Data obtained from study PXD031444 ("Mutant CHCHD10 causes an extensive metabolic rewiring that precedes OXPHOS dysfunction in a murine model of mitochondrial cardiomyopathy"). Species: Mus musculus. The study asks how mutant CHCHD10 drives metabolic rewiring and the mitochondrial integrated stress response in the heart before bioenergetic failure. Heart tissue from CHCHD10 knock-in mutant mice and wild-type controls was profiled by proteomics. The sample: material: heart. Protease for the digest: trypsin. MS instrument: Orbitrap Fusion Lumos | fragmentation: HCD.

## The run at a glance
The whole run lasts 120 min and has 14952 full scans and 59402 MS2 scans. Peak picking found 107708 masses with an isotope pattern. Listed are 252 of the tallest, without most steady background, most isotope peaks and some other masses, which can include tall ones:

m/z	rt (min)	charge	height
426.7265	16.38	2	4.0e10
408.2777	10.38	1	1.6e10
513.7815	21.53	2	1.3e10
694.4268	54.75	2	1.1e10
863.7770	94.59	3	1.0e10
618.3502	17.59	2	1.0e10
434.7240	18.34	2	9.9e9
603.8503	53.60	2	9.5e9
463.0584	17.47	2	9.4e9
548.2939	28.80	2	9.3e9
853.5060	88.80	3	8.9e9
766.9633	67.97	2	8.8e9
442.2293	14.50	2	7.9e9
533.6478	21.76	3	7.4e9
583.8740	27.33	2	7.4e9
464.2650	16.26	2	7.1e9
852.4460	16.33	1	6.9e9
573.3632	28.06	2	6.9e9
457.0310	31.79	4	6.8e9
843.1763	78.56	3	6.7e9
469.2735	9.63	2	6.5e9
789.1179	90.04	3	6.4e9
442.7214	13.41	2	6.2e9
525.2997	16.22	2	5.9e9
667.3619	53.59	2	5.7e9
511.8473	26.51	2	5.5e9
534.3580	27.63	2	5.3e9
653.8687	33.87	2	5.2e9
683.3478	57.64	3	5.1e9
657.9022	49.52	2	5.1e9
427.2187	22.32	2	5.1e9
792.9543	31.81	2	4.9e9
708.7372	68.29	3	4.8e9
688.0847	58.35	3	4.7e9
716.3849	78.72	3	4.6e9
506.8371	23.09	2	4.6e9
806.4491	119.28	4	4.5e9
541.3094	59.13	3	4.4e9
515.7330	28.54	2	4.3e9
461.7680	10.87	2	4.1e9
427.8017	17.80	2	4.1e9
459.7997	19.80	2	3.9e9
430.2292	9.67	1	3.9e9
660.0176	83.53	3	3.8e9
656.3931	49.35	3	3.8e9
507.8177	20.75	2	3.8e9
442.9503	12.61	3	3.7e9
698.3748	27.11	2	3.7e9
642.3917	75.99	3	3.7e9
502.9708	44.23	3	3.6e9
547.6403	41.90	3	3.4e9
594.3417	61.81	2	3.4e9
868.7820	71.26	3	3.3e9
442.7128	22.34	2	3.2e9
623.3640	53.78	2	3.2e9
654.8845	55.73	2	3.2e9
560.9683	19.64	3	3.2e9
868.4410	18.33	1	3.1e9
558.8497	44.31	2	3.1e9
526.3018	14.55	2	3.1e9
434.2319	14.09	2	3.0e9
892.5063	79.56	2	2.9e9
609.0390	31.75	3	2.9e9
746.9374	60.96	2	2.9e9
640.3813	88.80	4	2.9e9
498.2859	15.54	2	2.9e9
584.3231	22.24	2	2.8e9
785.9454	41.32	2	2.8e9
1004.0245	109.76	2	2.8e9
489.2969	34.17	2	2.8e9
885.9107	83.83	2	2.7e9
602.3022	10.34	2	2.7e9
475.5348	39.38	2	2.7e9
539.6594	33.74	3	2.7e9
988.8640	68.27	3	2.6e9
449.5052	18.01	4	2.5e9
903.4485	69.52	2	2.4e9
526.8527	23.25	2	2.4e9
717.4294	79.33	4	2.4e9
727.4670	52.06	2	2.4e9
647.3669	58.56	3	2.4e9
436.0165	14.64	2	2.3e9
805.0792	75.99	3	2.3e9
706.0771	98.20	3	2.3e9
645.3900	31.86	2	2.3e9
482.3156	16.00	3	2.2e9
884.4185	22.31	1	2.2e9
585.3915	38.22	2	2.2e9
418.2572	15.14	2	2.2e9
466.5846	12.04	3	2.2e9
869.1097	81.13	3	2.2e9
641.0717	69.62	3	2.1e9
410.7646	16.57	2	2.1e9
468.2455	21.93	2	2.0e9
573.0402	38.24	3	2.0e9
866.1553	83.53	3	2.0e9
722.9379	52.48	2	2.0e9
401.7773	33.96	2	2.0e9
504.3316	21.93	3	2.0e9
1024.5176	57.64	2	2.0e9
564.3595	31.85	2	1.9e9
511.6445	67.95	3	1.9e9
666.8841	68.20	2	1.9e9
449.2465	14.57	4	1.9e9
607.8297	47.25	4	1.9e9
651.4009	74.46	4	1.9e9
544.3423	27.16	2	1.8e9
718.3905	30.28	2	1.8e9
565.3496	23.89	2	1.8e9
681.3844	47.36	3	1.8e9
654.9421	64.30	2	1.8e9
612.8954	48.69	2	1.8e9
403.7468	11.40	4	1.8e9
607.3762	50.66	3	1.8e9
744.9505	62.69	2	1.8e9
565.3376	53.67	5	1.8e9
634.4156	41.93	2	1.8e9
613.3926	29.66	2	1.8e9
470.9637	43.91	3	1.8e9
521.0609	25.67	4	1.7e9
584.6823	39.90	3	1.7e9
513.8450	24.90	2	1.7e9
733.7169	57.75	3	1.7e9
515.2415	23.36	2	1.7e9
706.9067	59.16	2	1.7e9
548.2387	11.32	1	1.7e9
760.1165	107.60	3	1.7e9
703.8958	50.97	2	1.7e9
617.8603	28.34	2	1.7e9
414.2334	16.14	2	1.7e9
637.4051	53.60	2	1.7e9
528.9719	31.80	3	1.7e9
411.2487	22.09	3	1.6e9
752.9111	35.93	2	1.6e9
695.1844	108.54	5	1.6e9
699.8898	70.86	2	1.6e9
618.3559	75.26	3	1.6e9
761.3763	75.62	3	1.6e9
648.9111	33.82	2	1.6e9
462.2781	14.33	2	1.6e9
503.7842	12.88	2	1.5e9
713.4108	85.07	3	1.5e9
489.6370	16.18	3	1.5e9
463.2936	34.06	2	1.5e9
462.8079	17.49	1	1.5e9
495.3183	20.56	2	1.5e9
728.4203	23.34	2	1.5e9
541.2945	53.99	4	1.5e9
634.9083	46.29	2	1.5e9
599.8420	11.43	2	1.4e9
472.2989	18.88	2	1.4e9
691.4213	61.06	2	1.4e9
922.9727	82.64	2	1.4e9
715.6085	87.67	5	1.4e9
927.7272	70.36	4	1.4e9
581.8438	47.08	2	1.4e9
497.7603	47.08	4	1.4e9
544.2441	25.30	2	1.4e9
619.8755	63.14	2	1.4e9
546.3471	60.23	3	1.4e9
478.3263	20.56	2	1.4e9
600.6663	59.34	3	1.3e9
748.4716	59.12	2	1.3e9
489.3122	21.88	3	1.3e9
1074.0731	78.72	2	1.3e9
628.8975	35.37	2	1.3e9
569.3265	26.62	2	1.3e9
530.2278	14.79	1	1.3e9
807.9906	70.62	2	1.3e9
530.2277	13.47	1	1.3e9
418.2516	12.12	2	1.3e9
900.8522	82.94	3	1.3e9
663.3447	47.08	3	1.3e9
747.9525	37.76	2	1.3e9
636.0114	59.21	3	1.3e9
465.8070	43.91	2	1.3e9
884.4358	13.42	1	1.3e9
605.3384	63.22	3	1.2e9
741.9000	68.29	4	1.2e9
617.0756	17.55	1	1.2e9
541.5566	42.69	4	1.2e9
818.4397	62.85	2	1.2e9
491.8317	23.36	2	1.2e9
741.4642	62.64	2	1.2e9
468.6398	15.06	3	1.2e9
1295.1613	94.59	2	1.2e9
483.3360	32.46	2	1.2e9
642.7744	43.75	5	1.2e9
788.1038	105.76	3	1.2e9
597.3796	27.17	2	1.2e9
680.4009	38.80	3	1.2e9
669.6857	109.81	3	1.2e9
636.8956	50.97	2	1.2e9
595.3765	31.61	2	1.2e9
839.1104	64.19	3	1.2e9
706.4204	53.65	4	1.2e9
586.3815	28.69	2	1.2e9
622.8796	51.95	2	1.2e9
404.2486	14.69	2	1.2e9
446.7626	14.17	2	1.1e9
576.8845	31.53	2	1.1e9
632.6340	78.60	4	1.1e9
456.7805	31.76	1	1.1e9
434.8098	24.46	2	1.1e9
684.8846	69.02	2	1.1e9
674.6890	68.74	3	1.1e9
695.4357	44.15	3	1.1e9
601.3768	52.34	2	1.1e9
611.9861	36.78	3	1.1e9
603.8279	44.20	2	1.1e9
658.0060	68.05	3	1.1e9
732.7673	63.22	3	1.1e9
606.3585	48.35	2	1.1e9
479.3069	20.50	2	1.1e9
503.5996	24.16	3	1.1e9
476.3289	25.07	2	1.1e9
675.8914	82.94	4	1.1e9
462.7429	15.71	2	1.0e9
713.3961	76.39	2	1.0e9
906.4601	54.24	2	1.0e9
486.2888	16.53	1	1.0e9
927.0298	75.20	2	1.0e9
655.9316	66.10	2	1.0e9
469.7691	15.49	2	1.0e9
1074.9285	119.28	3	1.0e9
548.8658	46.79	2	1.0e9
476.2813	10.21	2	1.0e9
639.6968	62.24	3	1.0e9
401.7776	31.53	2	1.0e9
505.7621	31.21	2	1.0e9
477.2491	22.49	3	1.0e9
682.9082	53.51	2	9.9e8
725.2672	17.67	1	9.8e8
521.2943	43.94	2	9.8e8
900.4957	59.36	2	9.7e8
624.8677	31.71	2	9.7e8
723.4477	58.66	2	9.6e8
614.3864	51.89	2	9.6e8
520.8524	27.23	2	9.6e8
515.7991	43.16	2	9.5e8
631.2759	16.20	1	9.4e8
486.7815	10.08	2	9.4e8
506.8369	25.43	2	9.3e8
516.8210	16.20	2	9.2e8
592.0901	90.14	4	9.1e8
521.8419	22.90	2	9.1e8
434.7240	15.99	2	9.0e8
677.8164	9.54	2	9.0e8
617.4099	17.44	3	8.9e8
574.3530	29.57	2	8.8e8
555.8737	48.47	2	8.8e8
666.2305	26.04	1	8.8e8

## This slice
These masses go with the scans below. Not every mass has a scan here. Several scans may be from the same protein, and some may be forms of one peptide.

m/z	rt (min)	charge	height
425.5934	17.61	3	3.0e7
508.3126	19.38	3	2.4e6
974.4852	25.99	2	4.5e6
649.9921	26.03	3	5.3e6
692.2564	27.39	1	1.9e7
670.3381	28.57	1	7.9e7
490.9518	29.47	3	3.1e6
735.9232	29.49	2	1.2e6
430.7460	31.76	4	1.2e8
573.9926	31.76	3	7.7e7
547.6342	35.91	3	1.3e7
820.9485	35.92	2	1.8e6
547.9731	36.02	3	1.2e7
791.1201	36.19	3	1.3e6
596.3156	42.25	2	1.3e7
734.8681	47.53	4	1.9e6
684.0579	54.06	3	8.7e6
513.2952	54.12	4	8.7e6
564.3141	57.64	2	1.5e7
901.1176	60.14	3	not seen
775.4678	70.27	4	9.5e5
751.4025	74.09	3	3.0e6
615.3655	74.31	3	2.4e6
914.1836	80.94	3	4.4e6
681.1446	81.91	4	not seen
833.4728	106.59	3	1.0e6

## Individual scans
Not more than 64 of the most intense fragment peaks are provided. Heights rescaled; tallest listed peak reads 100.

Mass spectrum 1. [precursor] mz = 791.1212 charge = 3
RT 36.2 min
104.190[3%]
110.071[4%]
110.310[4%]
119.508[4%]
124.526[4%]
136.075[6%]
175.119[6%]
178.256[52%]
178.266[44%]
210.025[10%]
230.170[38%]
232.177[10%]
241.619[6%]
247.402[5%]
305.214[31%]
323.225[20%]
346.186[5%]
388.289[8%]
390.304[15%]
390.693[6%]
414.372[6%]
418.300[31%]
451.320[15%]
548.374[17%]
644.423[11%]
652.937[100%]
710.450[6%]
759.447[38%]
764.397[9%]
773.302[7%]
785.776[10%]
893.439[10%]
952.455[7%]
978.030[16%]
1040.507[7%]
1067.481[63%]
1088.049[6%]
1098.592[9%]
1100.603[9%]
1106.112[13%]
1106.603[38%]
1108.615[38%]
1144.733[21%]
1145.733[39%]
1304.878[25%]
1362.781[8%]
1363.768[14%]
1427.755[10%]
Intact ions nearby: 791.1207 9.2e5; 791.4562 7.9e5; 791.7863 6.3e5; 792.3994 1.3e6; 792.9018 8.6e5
Interpreted peaks: tag ion 305.21, a(1) 390.30, b(1) 418.30, y(1) 451.32, y(2) 548.37, y(6)-NH3++ 644.42, y(6)++ 652.94, y(7)++ 710.45, b(5) 952.46, b(6) 1067.48, y(6) 1304.88
Best match: [+304.2071]-IC[+57.0215]MNEDPAK[+304.2071]RPK[+304.2071], high

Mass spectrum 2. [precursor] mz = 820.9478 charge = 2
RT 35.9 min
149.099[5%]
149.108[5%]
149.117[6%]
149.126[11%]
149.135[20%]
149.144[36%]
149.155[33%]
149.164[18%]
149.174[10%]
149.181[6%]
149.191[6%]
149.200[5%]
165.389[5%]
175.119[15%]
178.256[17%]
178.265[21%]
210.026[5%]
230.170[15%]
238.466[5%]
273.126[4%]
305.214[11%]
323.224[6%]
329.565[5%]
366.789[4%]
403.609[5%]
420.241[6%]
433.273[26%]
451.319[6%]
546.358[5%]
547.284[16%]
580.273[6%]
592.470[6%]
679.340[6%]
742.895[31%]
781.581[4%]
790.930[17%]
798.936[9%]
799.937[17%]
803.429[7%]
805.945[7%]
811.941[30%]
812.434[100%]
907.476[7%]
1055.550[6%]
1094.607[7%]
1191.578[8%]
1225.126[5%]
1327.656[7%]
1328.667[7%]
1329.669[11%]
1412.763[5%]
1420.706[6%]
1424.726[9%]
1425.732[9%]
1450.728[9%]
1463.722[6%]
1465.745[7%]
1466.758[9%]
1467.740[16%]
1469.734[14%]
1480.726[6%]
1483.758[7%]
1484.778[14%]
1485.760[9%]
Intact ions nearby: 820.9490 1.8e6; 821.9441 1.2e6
Interpreted peaks: y(1) 175.12, tag ion 305.21, b(1) 433.27, b(2) 546.36, y(5) 547.28, precursor-H2O++ 811.94, precursor-NH3++ 812.43, y(8) 907.48, b(7) 1094.61
Best match: [+304.2071]-QIGMGFRPSSTR, high

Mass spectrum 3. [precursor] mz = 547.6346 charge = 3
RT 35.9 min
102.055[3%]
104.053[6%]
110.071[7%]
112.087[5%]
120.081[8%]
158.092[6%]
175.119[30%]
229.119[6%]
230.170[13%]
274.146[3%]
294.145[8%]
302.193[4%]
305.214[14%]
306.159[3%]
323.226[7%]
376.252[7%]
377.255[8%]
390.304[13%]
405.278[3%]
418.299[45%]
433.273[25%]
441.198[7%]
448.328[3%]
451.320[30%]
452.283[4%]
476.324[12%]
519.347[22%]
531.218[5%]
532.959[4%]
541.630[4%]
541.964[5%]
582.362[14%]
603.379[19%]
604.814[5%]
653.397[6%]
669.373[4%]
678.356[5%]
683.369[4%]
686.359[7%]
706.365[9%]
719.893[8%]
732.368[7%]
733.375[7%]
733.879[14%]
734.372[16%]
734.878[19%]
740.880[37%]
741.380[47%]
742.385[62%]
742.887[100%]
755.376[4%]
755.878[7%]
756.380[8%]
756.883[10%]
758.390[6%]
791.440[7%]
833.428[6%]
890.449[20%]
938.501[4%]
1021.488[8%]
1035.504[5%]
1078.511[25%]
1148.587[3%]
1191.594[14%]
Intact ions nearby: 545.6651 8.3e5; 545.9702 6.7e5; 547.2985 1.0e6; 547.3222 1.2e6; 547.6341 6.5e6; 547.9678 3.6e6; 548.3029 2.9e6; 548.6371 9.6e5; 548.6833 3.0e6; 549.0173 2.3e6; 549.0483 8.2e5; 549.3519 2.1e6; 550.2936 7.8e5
Interpreted peaks: immonium M 104.05, immonium R-NH3 112.09, immonium F 120.08, y(1)-NH3 158.09, y(1) 175.12, y(5)++ 274.15, tag ion 305.21, a(1) 405.28, b(1) 433.27, precursor-H2O+++ 541.63, precursor-H2O+++ iso1 541.96, b(3) 603.38, y(11)++ 604.81, b(10)++ 683.37, y(6)-NH3 686.36, b(5) 791.44, y(7)-NH3 833.43, y(8)-NH3 890.45, b(6) 938.50, y(9)-NH3 1021.49, y(10)-NH3 1078.51, y(11)-NH3 1191.59
Best match: [+304.2071]-QIGMGFRPSSTR, very high

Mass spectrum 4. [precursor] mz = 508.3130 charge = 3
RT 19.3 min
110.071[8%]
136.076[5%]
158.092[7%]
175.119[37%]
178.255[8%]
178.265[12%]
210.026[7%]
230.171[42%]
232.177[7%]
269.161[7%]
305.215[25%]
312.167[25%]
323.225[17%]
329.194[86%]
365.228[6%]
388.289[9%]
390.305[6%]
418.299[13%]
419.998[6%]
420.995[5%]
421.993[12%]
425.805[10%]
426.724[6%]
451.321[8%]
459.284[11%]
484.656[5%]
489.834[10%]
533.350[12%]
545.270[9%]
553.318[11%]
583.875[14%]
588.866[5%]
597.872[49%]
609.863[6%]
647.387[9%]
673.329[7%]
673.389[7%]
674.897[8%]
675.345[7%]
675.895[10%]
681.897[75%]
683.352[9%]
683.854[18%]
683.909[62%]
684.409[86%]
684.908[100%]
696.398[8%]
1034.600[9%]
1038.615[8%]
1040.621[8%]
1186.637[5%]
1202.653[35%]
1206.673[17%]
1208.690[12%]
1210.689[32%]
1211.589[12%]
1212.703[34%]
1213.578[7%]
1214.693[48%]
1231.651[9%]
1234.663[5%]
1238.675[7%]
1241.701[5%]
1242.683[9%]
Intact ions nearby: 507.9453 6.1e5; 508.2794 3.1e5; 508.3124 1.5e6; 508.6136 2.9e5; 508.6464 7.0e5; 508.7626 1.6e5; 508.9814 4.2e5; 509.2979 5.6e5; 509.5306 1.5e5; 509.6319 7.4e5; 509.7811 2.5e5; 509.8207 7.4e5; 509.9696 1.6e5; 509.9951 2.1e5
Interpreted peaks: y(1)-NH3 158.09, y(1) 175.12, tag ion 305.22, y(3)-NH3 312.17, y(3) 329.19, a(1) 390.31, b(1) 418.30, b(2)++ 425.81, b(3)++ 489.83, b(4)++ 533.35, y(5) 545.27, y(7)++ 553.32, b(5)-H2O++ 588.87, b(5)++ 597.87, y(6) 673.33
Best match: [+304.2071]-LK[+304.2071]QSEPGR, very high

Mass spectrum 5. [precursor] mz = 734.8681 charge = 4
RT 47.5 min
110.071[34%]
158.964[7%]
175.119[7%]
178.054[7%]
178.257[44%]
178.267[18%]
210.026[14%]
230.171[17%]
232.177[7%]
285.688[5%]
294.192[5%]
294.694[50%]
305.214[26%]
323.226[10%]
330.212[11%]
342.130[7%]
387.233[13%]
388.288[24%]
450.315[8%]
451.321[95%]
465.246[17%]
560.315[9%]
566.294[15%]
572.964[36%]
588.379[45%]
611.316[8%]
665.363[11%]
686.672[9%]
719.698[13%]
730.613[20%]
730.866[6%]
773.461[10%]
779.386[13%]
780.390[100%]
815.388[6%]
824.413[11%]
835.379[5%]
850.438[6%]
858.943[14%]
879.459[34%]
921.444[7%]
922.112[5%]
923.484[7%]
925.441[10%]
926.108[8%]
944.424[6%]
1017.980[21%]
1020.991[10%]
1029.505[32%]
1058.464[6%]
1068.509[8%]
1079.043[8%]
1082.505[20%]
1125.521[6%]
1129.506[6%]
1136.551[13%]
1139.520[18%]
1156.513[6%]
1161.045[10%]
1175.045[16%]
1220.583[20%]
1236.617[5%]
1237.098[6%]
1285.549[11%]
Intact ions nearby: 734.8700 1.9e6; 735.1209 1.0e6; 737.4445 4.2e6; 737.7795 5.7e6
Interpreted peaks: immonium H 110.07, y(2)++ 294.69, tag ion 305.21, y(3)++ 330.21, int PED 342.13, y(4)++ 387.23, y(1) 451.32, b(1) 465.25, b(2) 566.29, y(12)+++ 572.96, y(2) 588.38, int PEDLR 611.32, b(3) 665.36, y(15)+++ 686.67, y(16)+++ 719.70, precursor-NH3++++ 730.61, precursor-NH3++++ iso1 730.87, y(4) 773.46, b(4) 780.39, y(12)-NH3++ 850.44, y(12)++ 858.94, b(5) 879.46, b(13)++ 925.44, b(15)++ 1017.98, y(15)-NH3++ 1020.99, y(15)++ 1029.51, y(16)++ 1079.04, b(16)++ 1082.51, y(17)++ 1136.55, b(17)++ 1139.52, b(18)++ 1175.05, b(8) 1220.58, y(19)++ 1236.62
Best match: [+304.2071]-C[+57.0215]TVDVPEDLREAC[+57.0215]ANENAHK[+304.2071], very high

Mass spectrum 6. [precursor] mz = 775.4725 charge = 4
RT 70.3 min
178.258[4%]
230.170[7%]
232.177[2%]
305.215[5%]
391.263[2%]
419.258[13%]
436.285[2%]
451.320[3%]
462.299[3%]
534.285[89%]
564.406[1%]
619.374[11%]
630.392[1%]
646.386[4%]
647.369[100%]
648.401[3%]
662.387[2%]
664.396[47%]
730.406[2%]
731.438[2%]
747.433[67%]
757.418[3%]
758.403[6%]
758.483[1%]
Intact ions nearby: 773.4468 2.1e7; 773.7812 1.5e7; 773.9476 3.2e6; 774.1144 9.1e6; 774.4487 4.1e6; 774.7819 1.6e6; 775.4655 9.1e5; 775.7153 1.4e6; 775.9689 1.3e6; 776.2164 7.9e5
Interpreted peaks: tag ion 305.22, y(1) 451.32, y(2) 564.41, y(4) 758.48
Best match: [+304.2071]-DLK[+304.2071]LENLMLDK[+304.2071]DGHIK[+304.2071], low; [+304.2071]-DIK[+304.2071]LENLMLDK[+304.2071]DGHIK[+304.2071], very low

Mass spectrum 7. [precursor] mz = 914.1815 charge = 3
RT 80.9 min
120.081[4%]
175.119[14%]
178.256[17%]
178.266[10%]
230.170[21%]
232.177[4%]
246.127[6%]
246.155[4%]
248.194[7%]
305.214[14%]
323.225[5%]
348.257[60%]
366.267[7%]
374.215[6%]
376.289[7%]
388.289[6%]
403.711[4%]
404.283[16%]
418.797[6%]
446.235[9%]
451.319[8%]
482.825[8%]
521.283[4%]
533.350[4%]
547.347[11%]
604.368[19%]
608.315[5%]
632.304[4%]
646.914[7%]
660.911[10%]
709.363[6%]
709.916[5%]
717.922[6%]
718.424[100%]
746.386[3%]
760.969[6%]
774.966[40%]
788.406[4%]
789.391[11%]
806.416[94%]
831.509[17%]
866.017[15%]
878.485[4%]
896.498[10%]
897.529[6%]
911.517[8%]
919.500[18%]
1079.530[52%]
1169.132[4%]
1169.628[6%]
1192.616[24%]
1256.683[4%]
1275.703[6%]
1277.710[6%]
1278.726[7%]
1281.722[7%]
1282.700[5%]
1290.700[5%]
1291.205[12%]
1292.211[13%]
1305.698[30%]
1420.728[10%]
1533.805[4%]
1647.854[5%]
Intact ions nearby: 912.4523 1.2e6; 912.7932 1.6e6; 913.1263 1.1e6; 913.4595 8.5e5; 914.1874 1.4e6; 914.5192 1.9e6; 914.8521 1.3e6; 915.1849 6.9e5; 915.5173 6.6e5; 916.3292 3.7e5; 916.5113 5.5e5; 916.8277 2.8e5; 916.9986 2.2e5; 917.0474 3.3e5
Interpreted peaks: immonium F 120.08, y(1) 175.12, y(2) 246.16, tag ion 305.21, y(3) 374.22, a(1) 376.29, y(7)++ 403.71, b(1) 404.28, b(2)++ 418.80, b(3)++ 482.83, y(4) 521.28, b(4)++ 547.35, b(5)++ 604.37, y(5) 608.32, int PTSFQA 632.30, b(6)++ 660.91, y(6) 709.36, b(7)-NH3++ 709.92, b(7)++ 718.42, b(8)++ 774.97, y(7)-H2O 788.41, y(7)-NH3 789.39, y(7) 806.42, b(9)++ 831.51, b(10)++ 911.52, y(8) 919.50, y(9) 1079.53, y(17)++ 1169.13, y(17)++ iso1 1169.63, y(10) 1192.62, y(11) 1305.70, y(12) 1420.73, y(13) 1533.81, y(14) 1647.85
Best match: [+304.2071]-VK[+304.2071]QENLDLIC[+57.0215]IPTSFQAR, very high

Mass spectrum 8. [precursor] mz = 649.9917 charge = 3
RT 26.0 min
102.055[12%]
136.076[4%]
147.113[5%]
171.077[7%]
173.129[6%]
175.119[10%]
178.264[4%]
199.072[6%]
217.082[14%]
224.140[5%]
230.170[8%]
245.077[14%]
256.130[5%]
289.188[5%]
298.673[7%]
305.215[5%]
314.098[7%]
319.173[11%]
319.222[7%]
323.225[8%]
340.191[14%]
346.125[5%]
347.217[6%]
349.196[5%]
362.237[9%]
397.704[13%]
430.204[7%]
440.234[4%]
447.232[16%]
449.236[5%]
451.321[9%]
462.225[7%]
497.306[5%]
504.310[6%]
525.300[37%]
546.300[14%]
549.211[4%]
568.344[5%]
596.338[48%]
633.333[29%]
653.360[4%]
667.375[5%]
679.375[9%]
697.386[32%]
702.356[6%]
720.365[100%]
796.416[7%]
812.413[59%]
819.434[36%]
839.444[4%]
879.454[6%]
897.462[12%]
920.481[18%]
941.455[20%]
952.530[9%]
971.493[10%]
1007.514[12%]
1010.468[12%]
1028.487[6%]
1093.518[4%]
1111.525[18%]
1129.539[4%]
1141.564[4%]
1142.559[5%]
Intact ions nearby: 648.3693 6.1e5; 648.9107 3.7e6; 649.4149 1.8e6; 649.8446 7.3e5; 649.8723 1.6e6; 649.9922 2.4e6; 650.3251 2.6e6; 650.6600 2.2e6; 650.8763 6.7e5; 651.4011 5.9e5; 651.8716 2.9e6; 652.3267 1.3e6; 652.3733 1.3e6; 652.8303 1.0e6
Interpreted peaks: immonium E 102.06, immonium Y 136.08, y(1) 175.12, int TD-H2O 199.07, int TD 217.08, int DE 245.08, tag ion 305.22, y(3) 319.17, int TDE 346.13, b(1) 362.24, y(4)-NH3 430.20, y(4) 447.23, a(2) 497.31, b(2) 525.30, y(5) 546.30, a(3) 568.34, b(3) 596.34, y(6) 633.33, b(4)-H2O 679.38, b(4) 697.39, y(7)-H2O 702.36, y(7) 720.37, b(5) 812.41, y(8) 819.43, y(9) 920.48, b(6) 941.46, y(10) 1007.51, b(7)-H2O 1010.47, b(7) 1028.49, b(8)-H2O 1111.53, b(8) 1129.54
Best match: [+304.2071]-GYATDESTVSSVQGSR, very high

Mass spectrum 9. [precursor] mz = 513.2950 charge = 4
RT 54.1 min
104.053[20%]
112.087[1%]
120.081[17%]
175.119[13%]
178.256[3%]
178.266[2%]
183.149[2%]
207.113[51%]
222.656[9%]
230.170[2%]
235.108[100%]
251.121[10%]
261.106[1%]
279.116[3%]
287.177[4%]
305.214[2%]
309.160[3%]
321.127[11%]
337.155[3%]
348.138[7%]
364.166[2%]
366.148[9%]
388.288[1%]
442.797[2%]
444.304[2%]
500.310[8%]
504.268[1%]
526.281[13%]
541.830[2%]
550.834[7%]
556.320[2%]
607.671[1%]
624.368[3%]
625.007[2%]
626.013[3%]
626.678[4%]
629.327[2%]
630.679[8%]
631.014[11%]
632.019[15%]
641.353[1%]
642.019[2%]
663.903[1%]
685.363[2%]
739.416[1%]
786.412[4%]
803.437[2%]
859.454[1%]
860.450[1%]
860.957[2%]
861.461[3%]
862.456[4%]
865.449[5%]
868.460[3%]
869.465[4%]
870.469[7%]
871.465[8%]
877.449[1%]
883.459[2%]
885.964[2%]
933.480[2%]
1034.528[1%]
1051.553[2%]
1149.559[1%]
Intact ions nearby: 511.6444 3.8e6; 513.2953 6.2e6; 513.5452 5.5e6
Interpreted peaks: immonium R-NH3 112.09, immonium F 120.08, y(1) 175.12, y(3)++ 222.66, y(4)++ 287.18, tag ion 305.21, b(2)++ 442.80, y(3) 444.30, b(3)++ 500.31, y(8)++ 526.28, b(4)-H2O++ 541.83, b(4)++ 550.83, y(4)-NH3 556.32, b(5)++ 624.37, y(5)-NH3 685.36, b(7)++ 739.42, y(6)-NH3 786.41, y(6) 803.44, y(7)-NH3 933.48, y(8)-NH3 1034.53, y(8) 1051.55, y(9)-NH3 1149.56
Best match: [+304.2071]-FK[+304.2071]DTFTEELRR, very high

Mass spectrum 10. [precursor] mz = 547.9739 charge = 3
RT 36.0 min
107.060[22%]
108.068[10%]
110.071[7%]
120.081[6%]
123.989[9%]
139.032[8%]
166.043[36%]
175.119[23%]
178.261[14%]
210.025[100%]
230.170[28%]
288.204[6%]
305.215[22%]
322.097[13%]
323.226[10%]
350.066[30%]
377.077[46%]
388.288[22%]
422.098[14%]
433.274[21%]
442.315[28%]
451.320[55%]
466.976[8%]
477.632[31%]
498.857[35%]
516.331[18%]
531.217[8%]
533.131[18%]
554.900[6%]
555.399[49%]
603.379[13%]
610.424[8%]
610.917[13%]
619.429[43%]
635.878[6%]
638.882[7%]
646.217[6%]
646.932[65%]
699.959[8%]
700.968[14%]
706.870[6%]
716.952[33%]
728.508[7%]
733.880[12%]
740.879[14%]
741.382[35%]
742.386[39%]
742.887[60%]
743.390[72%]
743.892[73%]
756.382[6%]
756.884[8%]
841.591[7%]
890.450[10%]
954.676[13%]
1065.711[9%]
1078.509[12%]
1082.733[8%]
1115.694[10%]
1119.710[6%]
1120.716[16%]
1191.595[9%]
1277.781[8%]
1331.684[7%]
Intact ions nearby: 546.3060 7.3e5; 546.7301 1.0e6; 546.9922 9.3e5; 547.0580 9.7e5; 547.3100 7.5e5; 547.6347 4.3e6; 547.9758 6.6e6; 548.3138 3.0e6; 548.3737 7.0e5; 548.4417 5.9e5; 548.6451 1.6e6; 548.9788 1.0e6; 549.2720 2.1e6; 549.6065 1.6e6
Interpreted peaks: -
Best match: unassigned

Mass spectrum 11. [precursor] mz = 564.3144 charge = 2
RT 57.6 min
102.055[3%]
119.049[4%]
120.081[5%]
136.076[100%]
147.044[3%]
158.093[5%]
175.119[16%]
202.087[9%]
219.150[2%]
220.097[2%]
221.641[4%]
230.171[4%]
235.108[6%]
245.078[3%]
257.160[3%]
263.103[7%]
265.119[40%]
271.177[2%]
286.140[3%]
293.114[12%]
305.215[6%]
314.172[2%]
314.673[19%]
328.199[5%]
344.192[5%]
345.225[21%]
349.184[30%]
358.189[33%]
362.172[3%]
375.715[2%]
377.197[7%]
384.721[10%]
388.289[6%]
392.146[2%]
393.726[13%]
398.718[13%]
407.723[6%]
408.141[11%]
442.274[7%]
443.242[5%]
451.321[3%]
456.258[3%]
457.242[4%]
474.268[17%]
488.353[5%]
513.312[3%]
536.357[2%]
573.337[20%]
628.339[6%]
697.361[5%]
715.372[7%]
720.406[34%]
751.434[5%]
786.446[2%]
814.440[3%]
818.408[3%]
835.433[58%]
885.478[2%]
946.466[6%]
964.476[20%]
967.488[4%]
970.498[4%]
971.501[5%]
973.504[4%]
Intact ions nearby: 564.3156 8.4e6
Interpreted peaks: immonium F 120.08, y(1)-NH3 158.09, y(1) 175.12, tag ion 305.22, y(3) 377.20, b(4) 751.43
Best match: [+304.2071]-FALDMAR, moderate

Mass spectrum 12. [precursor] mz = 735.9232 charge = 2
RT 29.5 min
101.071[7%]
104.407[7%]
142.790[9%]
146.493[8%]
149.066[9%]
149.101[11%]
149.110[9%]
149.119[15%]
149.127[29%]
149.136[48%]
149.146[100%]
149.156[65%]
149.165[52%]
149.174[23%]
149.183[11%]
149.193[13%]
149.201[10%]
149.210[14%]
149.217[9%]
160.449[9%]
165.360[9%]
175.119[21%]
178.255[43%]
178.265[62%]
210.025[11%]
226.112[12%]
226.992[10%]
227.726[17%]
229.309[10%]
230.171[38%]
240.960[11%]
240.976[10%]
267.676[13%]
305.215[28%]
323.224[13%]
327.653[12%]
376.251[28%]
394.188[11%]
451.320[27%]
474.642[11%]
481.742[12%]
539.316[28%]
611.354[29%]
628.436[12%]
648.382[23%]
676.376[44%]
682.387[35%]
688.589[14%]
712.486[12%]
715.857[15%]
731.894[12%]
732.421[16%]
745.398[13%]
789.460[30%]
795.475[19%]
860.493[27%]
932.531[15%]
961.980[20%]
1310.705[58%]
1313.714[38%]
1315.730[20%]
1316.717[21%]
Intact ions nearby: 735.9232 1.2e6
Interpreted peaks: tag ion 305.22, b(1) 376.25, y(1) 451.32, b(2) 539.32, y(2) 611.35, a(3) 648.38, b(3) 676.38, y(3) 682.39, b(4) 789.46, y(4) 795.48, b(5) 860.49, y(5) 932.53
Best match: [+304.2071]-AYHLAC[+57.0215]K[+304.2071], very high

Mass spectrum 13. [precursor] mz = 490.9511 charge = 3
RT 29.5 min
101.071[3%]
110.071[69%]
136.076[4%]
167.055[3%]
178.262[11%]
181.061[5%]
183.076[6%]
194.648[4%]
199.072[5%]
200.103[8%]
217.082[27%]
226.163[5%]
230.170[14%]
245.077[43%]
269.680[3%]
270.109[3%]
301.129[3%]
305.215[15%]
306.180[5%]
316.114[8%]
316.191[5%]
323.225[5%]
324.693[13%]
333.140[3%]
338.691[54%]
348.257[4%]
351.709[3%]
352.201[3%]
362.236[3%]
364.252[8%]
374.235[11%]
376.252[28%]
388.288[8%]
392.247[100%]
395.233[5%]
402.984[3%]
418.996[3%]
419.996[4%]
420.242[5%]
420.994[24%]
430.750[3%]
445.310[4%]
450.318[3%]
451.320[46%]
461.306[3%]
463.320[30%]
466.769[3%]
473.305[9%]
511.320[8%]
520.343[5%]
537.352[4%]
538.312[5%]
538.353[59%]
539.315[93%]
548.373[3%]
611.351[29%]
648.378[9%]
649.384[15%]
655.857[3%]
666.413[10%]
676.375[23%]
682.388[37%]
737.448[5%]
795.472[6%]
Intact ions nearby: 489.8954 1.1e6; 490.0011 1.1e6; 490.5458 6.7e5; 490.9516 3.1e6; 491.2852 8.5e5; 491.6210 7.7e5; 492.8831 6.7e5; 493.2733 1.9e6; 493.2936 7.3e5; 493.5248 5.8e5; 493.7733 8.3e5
Same neutral mass as scan 12, at another charge and at about the same time. Recurring here: scan 12's b(1), b(2), b(3), y(1), y(2), y(3) and y(4).
Interpreted peaks: immonium H 110.07, immonium Y 136.08, y(1)++ 226.16, int YH 301.13, tag ion 305.22, y(2)++ 306.18, b(3)++ 338.69, a(1) 348.26, b(1) 376.25, b(4)++ 395.23, b(5)++ 430.75, y(1) 451.32, y(5)++ 466.77, a(2) 511.32, b(2) 539.32, y(2) 611.35, a(3) 648.38, b(3) 676.38, y(3) 682.39, y(4) 795.47
Best match: [+304.2071]-AYHLAC[+57.0215]K[+304.2071], very high

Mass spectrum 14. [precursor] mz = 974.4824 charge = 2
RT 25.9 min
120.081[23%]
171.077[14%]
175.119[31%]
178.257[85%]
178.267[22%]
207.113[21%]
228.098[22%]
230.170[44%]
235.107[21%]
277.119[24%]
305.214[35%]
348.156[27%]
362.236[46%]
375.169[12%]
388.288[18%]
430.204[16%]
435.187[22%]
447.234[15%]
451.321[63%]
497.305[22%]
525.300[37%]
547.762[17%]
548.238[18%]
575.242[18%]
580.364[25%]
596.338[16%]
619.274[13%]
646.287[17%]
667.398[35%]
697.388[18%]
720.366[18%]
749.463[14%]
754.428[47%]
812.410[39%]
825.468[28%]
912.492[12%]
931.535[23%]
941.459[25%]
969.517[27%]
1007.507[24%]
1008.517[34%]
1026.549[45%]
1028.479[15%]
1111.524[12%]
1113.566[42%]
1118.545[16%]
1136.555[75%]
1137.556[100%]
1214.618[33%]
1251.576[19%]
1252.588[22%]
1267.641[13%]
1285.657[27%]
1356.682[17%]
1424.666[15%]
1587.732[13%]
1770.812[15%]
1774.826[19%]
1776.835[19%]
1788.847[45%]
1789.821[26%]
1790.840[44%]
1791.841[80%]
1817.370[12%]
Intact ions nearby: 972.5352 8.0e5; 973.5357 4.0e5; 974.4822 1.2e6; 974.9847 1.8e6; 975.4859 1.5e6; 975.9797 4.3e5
Same neutral mass as scan 8, in a different charge state and at about the same time. The peaks in common include scan 8's b(4), b(5), b(6), b(7), y(1), y(4), y(7) and y(10).
Interpreted peaks: y(1) 175.12, tag ion 305.21, b(1) 362.24, y(4)-NH3 430.20, y(4) 447.23, a(2) 497.31, b(2) 525.30, b(3) 596.34, b(4) 697.39, y(7) 720.37, b(5) 812.41, b(6) 941.46, y(10) 1007.51, b(7) 1028.48, b(8)-H2O 1111.52, y(11)-H2O 1118.55, y(11) 1136.56, y(11) iso1 1137.56, y(12) 1251.58, y(12) iso1 1252.59
Best match: [+304.2071]-GYATDESTVSSVQGSR, very high

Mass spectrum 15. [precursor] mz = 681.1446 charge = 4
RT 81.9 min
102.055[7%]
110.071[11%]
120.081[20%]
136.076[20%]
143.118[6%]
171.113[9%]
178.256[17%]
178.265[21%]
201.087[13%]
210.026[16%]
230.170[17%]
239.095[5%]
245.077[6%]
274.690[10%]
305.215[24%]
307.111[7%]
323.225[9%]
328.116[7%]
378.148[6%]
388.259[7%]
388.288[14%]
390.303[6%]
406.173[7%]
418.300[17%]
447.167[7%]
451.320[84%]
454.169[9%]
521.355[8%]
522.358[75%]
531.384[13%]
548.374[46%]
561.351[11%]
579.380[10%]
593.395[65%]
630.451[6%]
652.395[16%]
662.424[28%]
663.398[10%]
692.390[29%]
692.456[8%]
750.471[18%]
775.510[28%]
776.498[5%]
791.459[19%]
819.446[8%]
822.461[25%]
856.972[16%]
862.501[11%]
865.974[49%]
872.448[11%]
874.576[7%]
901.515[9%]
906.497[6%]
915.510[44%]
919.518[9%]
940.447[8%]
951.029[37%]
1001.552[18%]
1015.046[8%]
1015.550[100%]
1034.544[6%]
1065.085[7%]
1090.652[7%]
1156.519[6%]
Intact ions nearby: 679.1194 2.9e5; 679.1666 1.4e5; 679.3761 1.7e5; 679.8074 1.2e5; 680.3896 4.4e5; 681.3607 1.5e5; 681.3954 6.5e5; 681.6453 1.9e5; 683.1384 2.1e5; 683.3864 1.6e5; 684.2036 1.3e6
Interpreted peaks: immonium E 102.06, int VA-CO 143.12, int VA 171.11, int AE 201.09, tag ion 305.22, a(1) 390.30, b(1) 418.30, y(1) 451.32, y(2) 522.36, b(2) 531.38, y(3) 593.40, b(9)++ 652.40, b(3) 662.42, y(4) 692.46, b(4) 775.51, b(12)++ 822.46, b(13)-H2O++ 856.97, b(13)++ 865.97, b(5) 874.58, b(14)-H2O++ 906.50, b(14)++ 915.51, b(15)++ 951.03, b(16)++ 1015.55, b(17)++ 1065.09, b(7) 1090.65
Best match: [+304.2071]-IIMIVTDGRPQDSVAEVAAK[+304.2071], very high

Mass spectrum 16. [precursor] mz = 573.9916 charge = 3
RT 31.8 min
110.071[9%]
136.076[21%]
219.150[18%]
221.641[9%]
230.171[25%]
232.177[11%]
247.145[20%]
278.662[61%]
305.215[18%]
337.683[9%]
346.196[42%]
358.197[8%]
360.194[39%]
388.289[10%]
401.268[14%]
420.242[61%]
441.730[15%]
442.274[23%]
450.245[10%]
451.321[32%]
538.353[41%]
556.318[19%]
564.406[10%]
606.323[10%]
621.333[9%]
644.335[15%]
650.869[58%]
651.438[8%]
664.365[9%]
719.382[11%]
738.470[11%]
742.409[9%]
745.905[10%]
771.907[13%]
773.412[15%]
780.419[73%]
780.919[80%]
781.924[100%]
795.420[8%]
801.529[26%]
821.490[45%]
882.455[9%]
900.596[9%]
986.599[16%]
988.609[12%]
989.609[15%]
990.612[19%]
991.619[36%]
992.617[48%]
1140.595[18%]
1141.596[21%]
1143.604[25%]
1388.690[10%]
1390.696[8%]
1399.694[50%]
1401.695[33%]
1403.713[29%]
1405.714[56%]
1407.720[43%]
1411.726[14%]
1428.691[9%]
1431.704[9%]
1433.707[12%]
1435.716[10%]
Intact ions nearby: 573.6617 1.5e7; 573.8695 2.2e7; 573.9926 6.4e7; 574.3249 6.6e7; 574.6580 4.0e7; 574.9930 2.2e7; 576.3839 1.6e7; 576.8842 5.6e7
Interpreted peaks: immonium H 110.07, tag ion 305.22, b(1) 420.24, b(4)-NH3++ 441.73, b(4)++ 450.25, y(1) 451.32, y(2) 564.41, b(2) 606.32, y(7)++ 650.87, y(4) 821.49, b(4)-NH3 882.46
Best match: [+304.2071]-DWHRPC[+57.0215]LK[+304.2071], very high

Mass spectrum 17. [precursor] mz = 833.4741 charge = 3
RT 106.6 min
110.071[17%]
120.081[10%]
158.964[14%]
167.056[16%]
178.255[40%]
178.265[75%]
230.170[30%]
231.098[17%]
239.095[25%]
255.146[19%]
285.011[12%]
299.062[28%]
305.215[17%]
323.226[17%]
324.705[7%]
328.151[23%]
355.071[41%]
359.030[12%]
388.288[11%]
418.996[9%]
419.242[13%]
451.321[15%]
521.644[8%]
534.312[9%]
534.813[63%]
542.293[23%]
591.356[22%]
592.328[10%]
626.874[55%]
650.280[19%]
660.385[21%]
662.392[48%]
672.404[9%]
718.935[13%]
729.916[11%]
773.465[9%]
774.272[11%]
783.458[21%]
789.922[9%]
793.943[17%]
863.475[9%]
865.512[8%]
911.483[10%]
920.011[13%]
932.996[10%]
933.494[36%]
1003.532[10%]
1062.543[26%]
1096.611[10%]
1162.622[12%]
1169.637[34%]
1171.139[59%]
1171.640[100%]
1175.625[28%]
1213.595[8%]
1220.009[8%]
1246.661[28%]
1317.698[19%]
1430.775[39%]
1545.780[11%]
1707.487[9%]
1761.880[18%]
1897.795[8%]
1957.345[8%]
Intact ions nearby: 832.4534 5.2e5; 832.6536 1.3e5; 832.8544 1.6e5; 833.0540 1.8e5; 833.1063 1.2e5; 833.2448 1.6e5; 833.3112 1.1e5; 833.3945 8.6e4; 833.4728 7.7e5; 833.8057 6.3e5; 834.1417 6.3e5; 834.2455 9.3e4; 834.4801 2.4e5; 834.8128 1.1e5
Interpreted peaks: immonium F 120.08, y(2)-NH3 255.15, tag ion 305.22, y(3) 419.24, b(4)++ 534.81, b(5)++ 591.36, b(6)++ 626.87, y(5) 660.39, b(7)++ 662.39, b(8)++ 718.94, y(6) 773.47, b(9)++ 783.46, b(10)++ 863.48, b(11)++ 920.01, y(7) 933.49, y(8) 1062.54, y(9) 1175.63, y(10) 1246.66, y(11) 1317.70, y(12) 1430.78, y(15) 1761.88
Best match: [+304.2071]-K[+304.2071]SEDLAALEC[+57.0215]LLQFPR, very high

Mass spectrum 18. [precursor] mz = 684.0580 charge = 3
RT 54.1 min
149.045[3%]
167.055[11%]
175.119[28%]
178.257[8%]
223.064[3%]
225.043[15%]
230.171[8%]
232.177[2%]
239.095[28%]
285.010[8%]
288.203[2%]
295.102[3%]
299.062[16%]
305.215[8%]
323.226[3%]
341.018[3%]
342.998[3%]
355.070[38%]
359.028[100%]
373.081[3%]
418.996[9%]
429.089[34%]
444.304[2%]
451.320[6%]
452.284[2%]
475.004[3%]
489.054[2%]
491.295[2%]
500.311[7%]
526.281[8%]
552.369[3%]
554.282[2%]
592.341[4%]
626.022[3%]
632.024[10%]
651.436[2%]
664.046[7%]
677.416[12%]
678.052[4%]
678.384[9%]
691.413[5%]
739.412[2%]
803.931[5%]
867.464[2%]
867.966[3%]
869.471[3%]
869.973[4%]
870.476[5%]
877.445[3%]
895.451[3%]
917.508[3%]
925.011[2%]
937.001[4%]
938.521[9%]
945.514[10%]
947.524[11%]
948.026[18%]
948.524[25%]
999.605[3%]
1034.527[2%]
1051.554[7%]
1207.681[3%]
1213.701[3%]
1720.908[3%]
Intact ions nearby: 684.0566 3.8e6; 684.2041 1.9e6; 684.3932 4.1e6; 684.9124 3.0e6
The same neutral mass as scan 9, at another charge and at about the same time. The peaks in common include that scan's b(3)++, b(7)++, y(1), y(3), y(8) and y(8)++.
Interpreted peaks: y(1) 175.12, tag ion 305.22, y(3) 444.30, b(1) 452.28, b(3)++ 500.31, y(8)++ 526.28, precursor-H2O+++ 678.05, precursor-NH3+++ 678.38, b(7)++ 739.41, b(8)++ 803.93, b(10)++ 938.52, b(3) 999.61, y(8)-NH3 1034.53, y(8) 1051.55
Best match: [+304.2071]-FK[+304.2071]DTFTEELRR, very high

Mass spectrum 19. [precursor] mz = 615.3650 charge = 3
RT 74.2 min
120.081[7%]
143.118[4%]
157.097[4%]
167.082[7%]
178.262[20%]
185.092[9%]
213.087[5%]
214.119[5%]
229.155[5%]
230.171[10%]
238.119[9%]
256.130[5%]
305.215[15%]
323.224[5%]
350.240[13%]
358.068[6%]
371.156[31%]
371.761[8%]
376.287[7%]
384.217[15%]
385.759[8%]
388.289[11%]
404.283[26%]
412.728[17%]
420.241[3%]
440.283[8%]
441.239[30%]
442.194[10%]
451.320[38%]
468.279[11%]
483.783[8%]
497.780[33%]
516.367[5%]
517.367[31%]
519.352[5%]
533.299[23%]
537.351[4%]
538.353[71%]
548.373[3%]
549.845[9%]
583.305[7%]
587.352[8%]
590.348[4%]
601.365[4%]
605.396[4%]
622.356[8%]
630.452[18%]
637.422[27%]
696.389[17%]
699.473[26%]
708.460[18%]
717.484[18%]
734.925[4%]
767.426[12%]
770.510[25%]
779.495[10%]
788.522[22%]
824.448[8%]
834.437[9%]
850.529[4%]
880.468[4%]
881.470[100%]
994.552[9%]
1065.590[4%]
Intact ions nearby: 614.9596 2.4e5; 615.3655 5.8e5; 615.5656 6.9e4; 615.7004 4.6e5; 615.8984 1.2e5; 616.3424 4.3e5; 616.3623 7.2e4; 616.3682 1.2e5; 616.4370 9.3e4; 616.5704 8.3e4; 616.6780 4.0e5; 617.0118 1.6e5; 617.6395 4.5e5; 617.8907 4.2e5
Interpreted peaks: tag ion 305.22, y(1) 451.32, y(2) 538.35, y(4) 708.46, b(4) 767.43, y(5) 779.50, y(6) 850.53, b(6) 994.55, b(7) 1065.59
Best match: [+304.2071]-TTPYQVAAGISK[+304.2071], very high

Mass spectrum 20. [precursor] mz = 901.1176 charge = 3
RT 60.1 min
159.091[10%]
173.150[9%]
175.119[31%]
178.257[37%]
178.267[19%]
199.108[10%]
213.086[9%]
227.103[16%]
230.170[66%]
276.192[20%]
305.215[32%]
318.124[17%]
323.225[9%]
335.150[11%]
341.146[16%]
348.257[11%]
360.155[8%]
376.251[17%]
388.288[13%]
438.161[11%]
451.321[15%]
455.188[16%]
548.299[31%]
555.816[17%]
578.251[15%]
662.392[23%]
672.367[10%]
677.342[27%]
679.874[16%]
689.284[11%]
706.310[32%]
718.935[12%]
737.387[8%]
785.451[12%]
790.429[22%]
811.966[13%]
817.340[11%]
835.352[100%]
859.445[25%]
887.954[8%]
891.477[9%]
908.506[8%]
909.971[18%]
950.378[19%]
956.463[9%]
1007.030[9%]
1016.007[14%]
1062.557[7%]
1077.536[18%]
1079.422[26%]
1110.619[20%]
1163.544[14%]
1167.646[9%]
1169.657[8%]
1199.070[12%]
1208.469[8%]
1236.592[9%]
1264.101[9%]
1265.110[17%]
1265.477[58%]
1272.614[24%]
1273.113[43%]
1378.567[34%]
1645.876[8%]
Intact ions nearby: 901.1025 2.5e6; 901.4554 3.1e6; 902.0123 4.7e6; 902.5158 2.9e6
Interpreted peaks: immonium W 159.09, y(1) 175.12, tag ion 305.22, y(2)-NH3 318.12, y(2) 335.15, a(1) 348.26, b(1) 376.25, b(3) 548.30, y(4) 578.25, b(7)++ 662.39, b(4) 677.34, y(5)-NH3 689.28, y(5) 706.31, b(8)++ 718.94, b(5) 790.43, b(10)++ 811.97, y(6)-H2O 817.34, y(6) 835.35, b(6) 891.48, y(7) 950.38, y(13)++ 956.46, b(14)++ 1062.56, y(15)++ 1077.54, y(8) 1079.42, y(17)++ 1163.54, y(9) 1208.47, y(10) 1265.48, y(11) 1378.57
Best match: [+304.2071]-AGDELTK[+304.2071]LGEEDEQGWC[+57.0215]R, very high

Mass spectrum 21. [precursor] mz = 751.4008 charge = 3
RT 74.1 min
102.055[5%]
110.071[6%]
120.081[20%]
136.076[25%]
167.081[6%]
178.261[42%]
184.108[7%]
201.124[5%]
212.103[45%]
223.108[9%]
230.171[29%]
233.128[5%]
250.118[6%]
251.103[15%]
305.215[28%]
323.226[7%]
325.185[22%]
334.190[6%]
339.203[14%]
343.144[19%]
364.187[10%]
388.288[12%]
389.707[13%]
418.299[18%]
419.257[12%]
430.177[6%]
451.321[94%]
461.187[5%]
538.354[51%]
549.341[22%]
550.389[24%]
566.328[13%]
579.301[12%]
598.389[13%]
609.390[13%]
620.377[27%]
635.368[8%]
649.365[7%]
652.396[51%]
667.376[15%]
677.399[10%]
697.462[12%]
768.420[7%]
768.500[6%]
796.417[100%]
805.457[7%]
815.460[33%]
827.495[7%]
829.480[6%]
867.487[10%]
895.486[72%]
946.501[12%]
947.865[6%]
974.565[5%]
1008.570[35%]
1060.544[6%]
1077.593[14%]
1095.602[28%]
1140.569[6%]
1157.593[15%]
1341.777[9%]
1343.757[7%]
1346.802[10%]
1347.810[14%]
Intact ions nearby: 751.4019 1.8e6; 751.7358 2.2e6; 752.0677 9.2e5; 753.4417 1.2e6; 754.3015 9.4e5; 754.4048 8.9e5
Interpreted peaks: immonium E 102.06, immonium F 120.08, immonium Y 136.08, int PN-CO 184.11, int LS 201.12, int PN 212.10, tag ion 305.22, int PNM 343.14, b(1) 419.26, int SPNM 430.18, y(1) 451.32, y(2) 538.35, b(2) 566.33, y(7)++ 579.30, y(3)-NH3 635.37, b(3)-H2O 649.37, y(3) 652.40, b(3) 667.38, a(4) 768.42, b(4) 796.42, y(4) 815.46, a(5) 867.49, b(5) 895.49, y(5) 946.50, b(6) 1008.57, y(6) 1060.54, b(7)-H2O 1077.59, b(7) 1095.60, y(7)-NH3 1140.57, y(7) 1157.59
Best match: [+304.2071]-NFTEVLSPNMYNSK[+304.2071], very high

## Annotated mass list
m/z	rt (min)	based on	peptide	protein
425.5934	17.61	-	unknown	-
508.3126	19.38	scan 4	[+304.2071]-LK[+304.2071]QSEPGR	Tars3
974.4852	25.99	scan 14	[+304.2071]-GYATDESTVSSVQGSR	Fxr1
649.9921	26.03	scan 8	[+304.2071]-GYATDESTVSSVQGSR	Fxr1
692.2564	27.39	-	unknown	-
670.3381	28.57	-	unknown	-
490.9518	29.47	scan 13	[+304.2071]-AYHLAC[+57.0215]K[+304.2071]	Pacsin1
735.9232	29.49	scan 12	[+304.2071]-AYHLAC[+57.0215]K[+304.2071]	Pacsin1
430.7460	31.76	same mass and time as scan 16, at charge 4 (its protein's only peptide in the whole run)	[+304.2071]-DWHRPC[+57.0215]LK[+304.2071]	Crip1 (rests on one peptide)
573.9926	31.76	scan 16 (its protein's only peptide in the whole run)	[+304.2071]-DWHRPC[+57.0215]LK[+304.2071]	Crip1 (rests on one peptide)
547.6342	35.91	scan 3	[+304.2071]-QIGMGFRPSSTR	Fxr1
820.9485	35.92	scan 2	[+304.2071]-QIGMGFRPSSTR	Fxr1
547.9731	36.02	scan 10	unknown	-
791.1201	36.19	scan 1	[+304.2071]-IC[+57.0215]MNEDPAK[+304.2071]RPK[+304.2071]	Ilk
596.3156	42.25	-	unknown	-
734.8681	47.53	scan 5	[+304.2071]-C[+57.0215]TVDVPEDLREAC[+57.0215]ANENAHK[+304.2071]	Fxr1
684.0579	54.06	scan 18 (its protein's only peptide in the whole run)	[+304.2071]-FK[+304.2071]DTFTEELRR	Ncbp2as2 (rests on one peptide)
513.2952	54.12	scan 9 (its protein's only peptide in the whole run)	[+304.2071]-FK[+304.2071]DTFTEELRR	Ncbp2as2 (rests on one peptide)
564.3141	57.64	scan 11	[+304.2071]-FALDMAR (uncertain)	Ilk, if the peptide is right
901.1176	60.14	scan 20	[+304.2071]-AGDELTK[+304.2071]LGEEDEQGWC[+57.0215]R	Pacsin1
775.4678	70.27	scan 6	[+304.2071]-DLK[+304.2071]LENLMLDK[+304.2071]DGHIK[+304.2071] (only a guess)	Akt1 (or a close relative), if the peptide is right
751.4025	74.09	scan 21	[+304.2071]-NFTEVLSPNMYNSK[+304.2071]	Tars3
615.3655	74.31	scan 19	[+304.2071]-TTPYQVAAGISK[+304.2071]	Tars3
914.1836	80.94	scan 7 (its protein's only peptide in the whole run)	[+304.2071]-VK[+304.2071]QENLDLIC[+57.0215]IPTSFQAR	Rpia (rests on one peptide)
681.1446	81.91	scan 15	[+304.2071]-IIMIVTDGRPQDSVAEVAAK[+304.2071]	Matn2
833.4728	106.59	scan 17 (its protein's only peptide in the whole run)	[+304.2071]-K[+304.2071]SEDLAALEC[+57.0215]LLQFPR	Ifit3 (rests on one peptide)

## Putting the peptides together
- Scans 2, 3, 5, 8 and 14: 3 peptides of RNA-binding protein FXR1 (Fxr1, Q61584). These scans cover residues 129-148, 377-388 and 395-410 of its 677 residues.
- Scans 4, 19 and 21: 3 peptides of Threonine--tRNA ligase 2, cytoplasmic (Tars3, Q8BLY2). These scans cover residues 105-112, 167-178 and 435-448 of its 790 residues.
- Scans 12, 13 and 20: 2 peptides of Protein kinase C and casein kinase substrate in neurons protein 1 (Pacsin1, Q61644). These scans cover residues 156-162 and 405-422 of its 441 residues.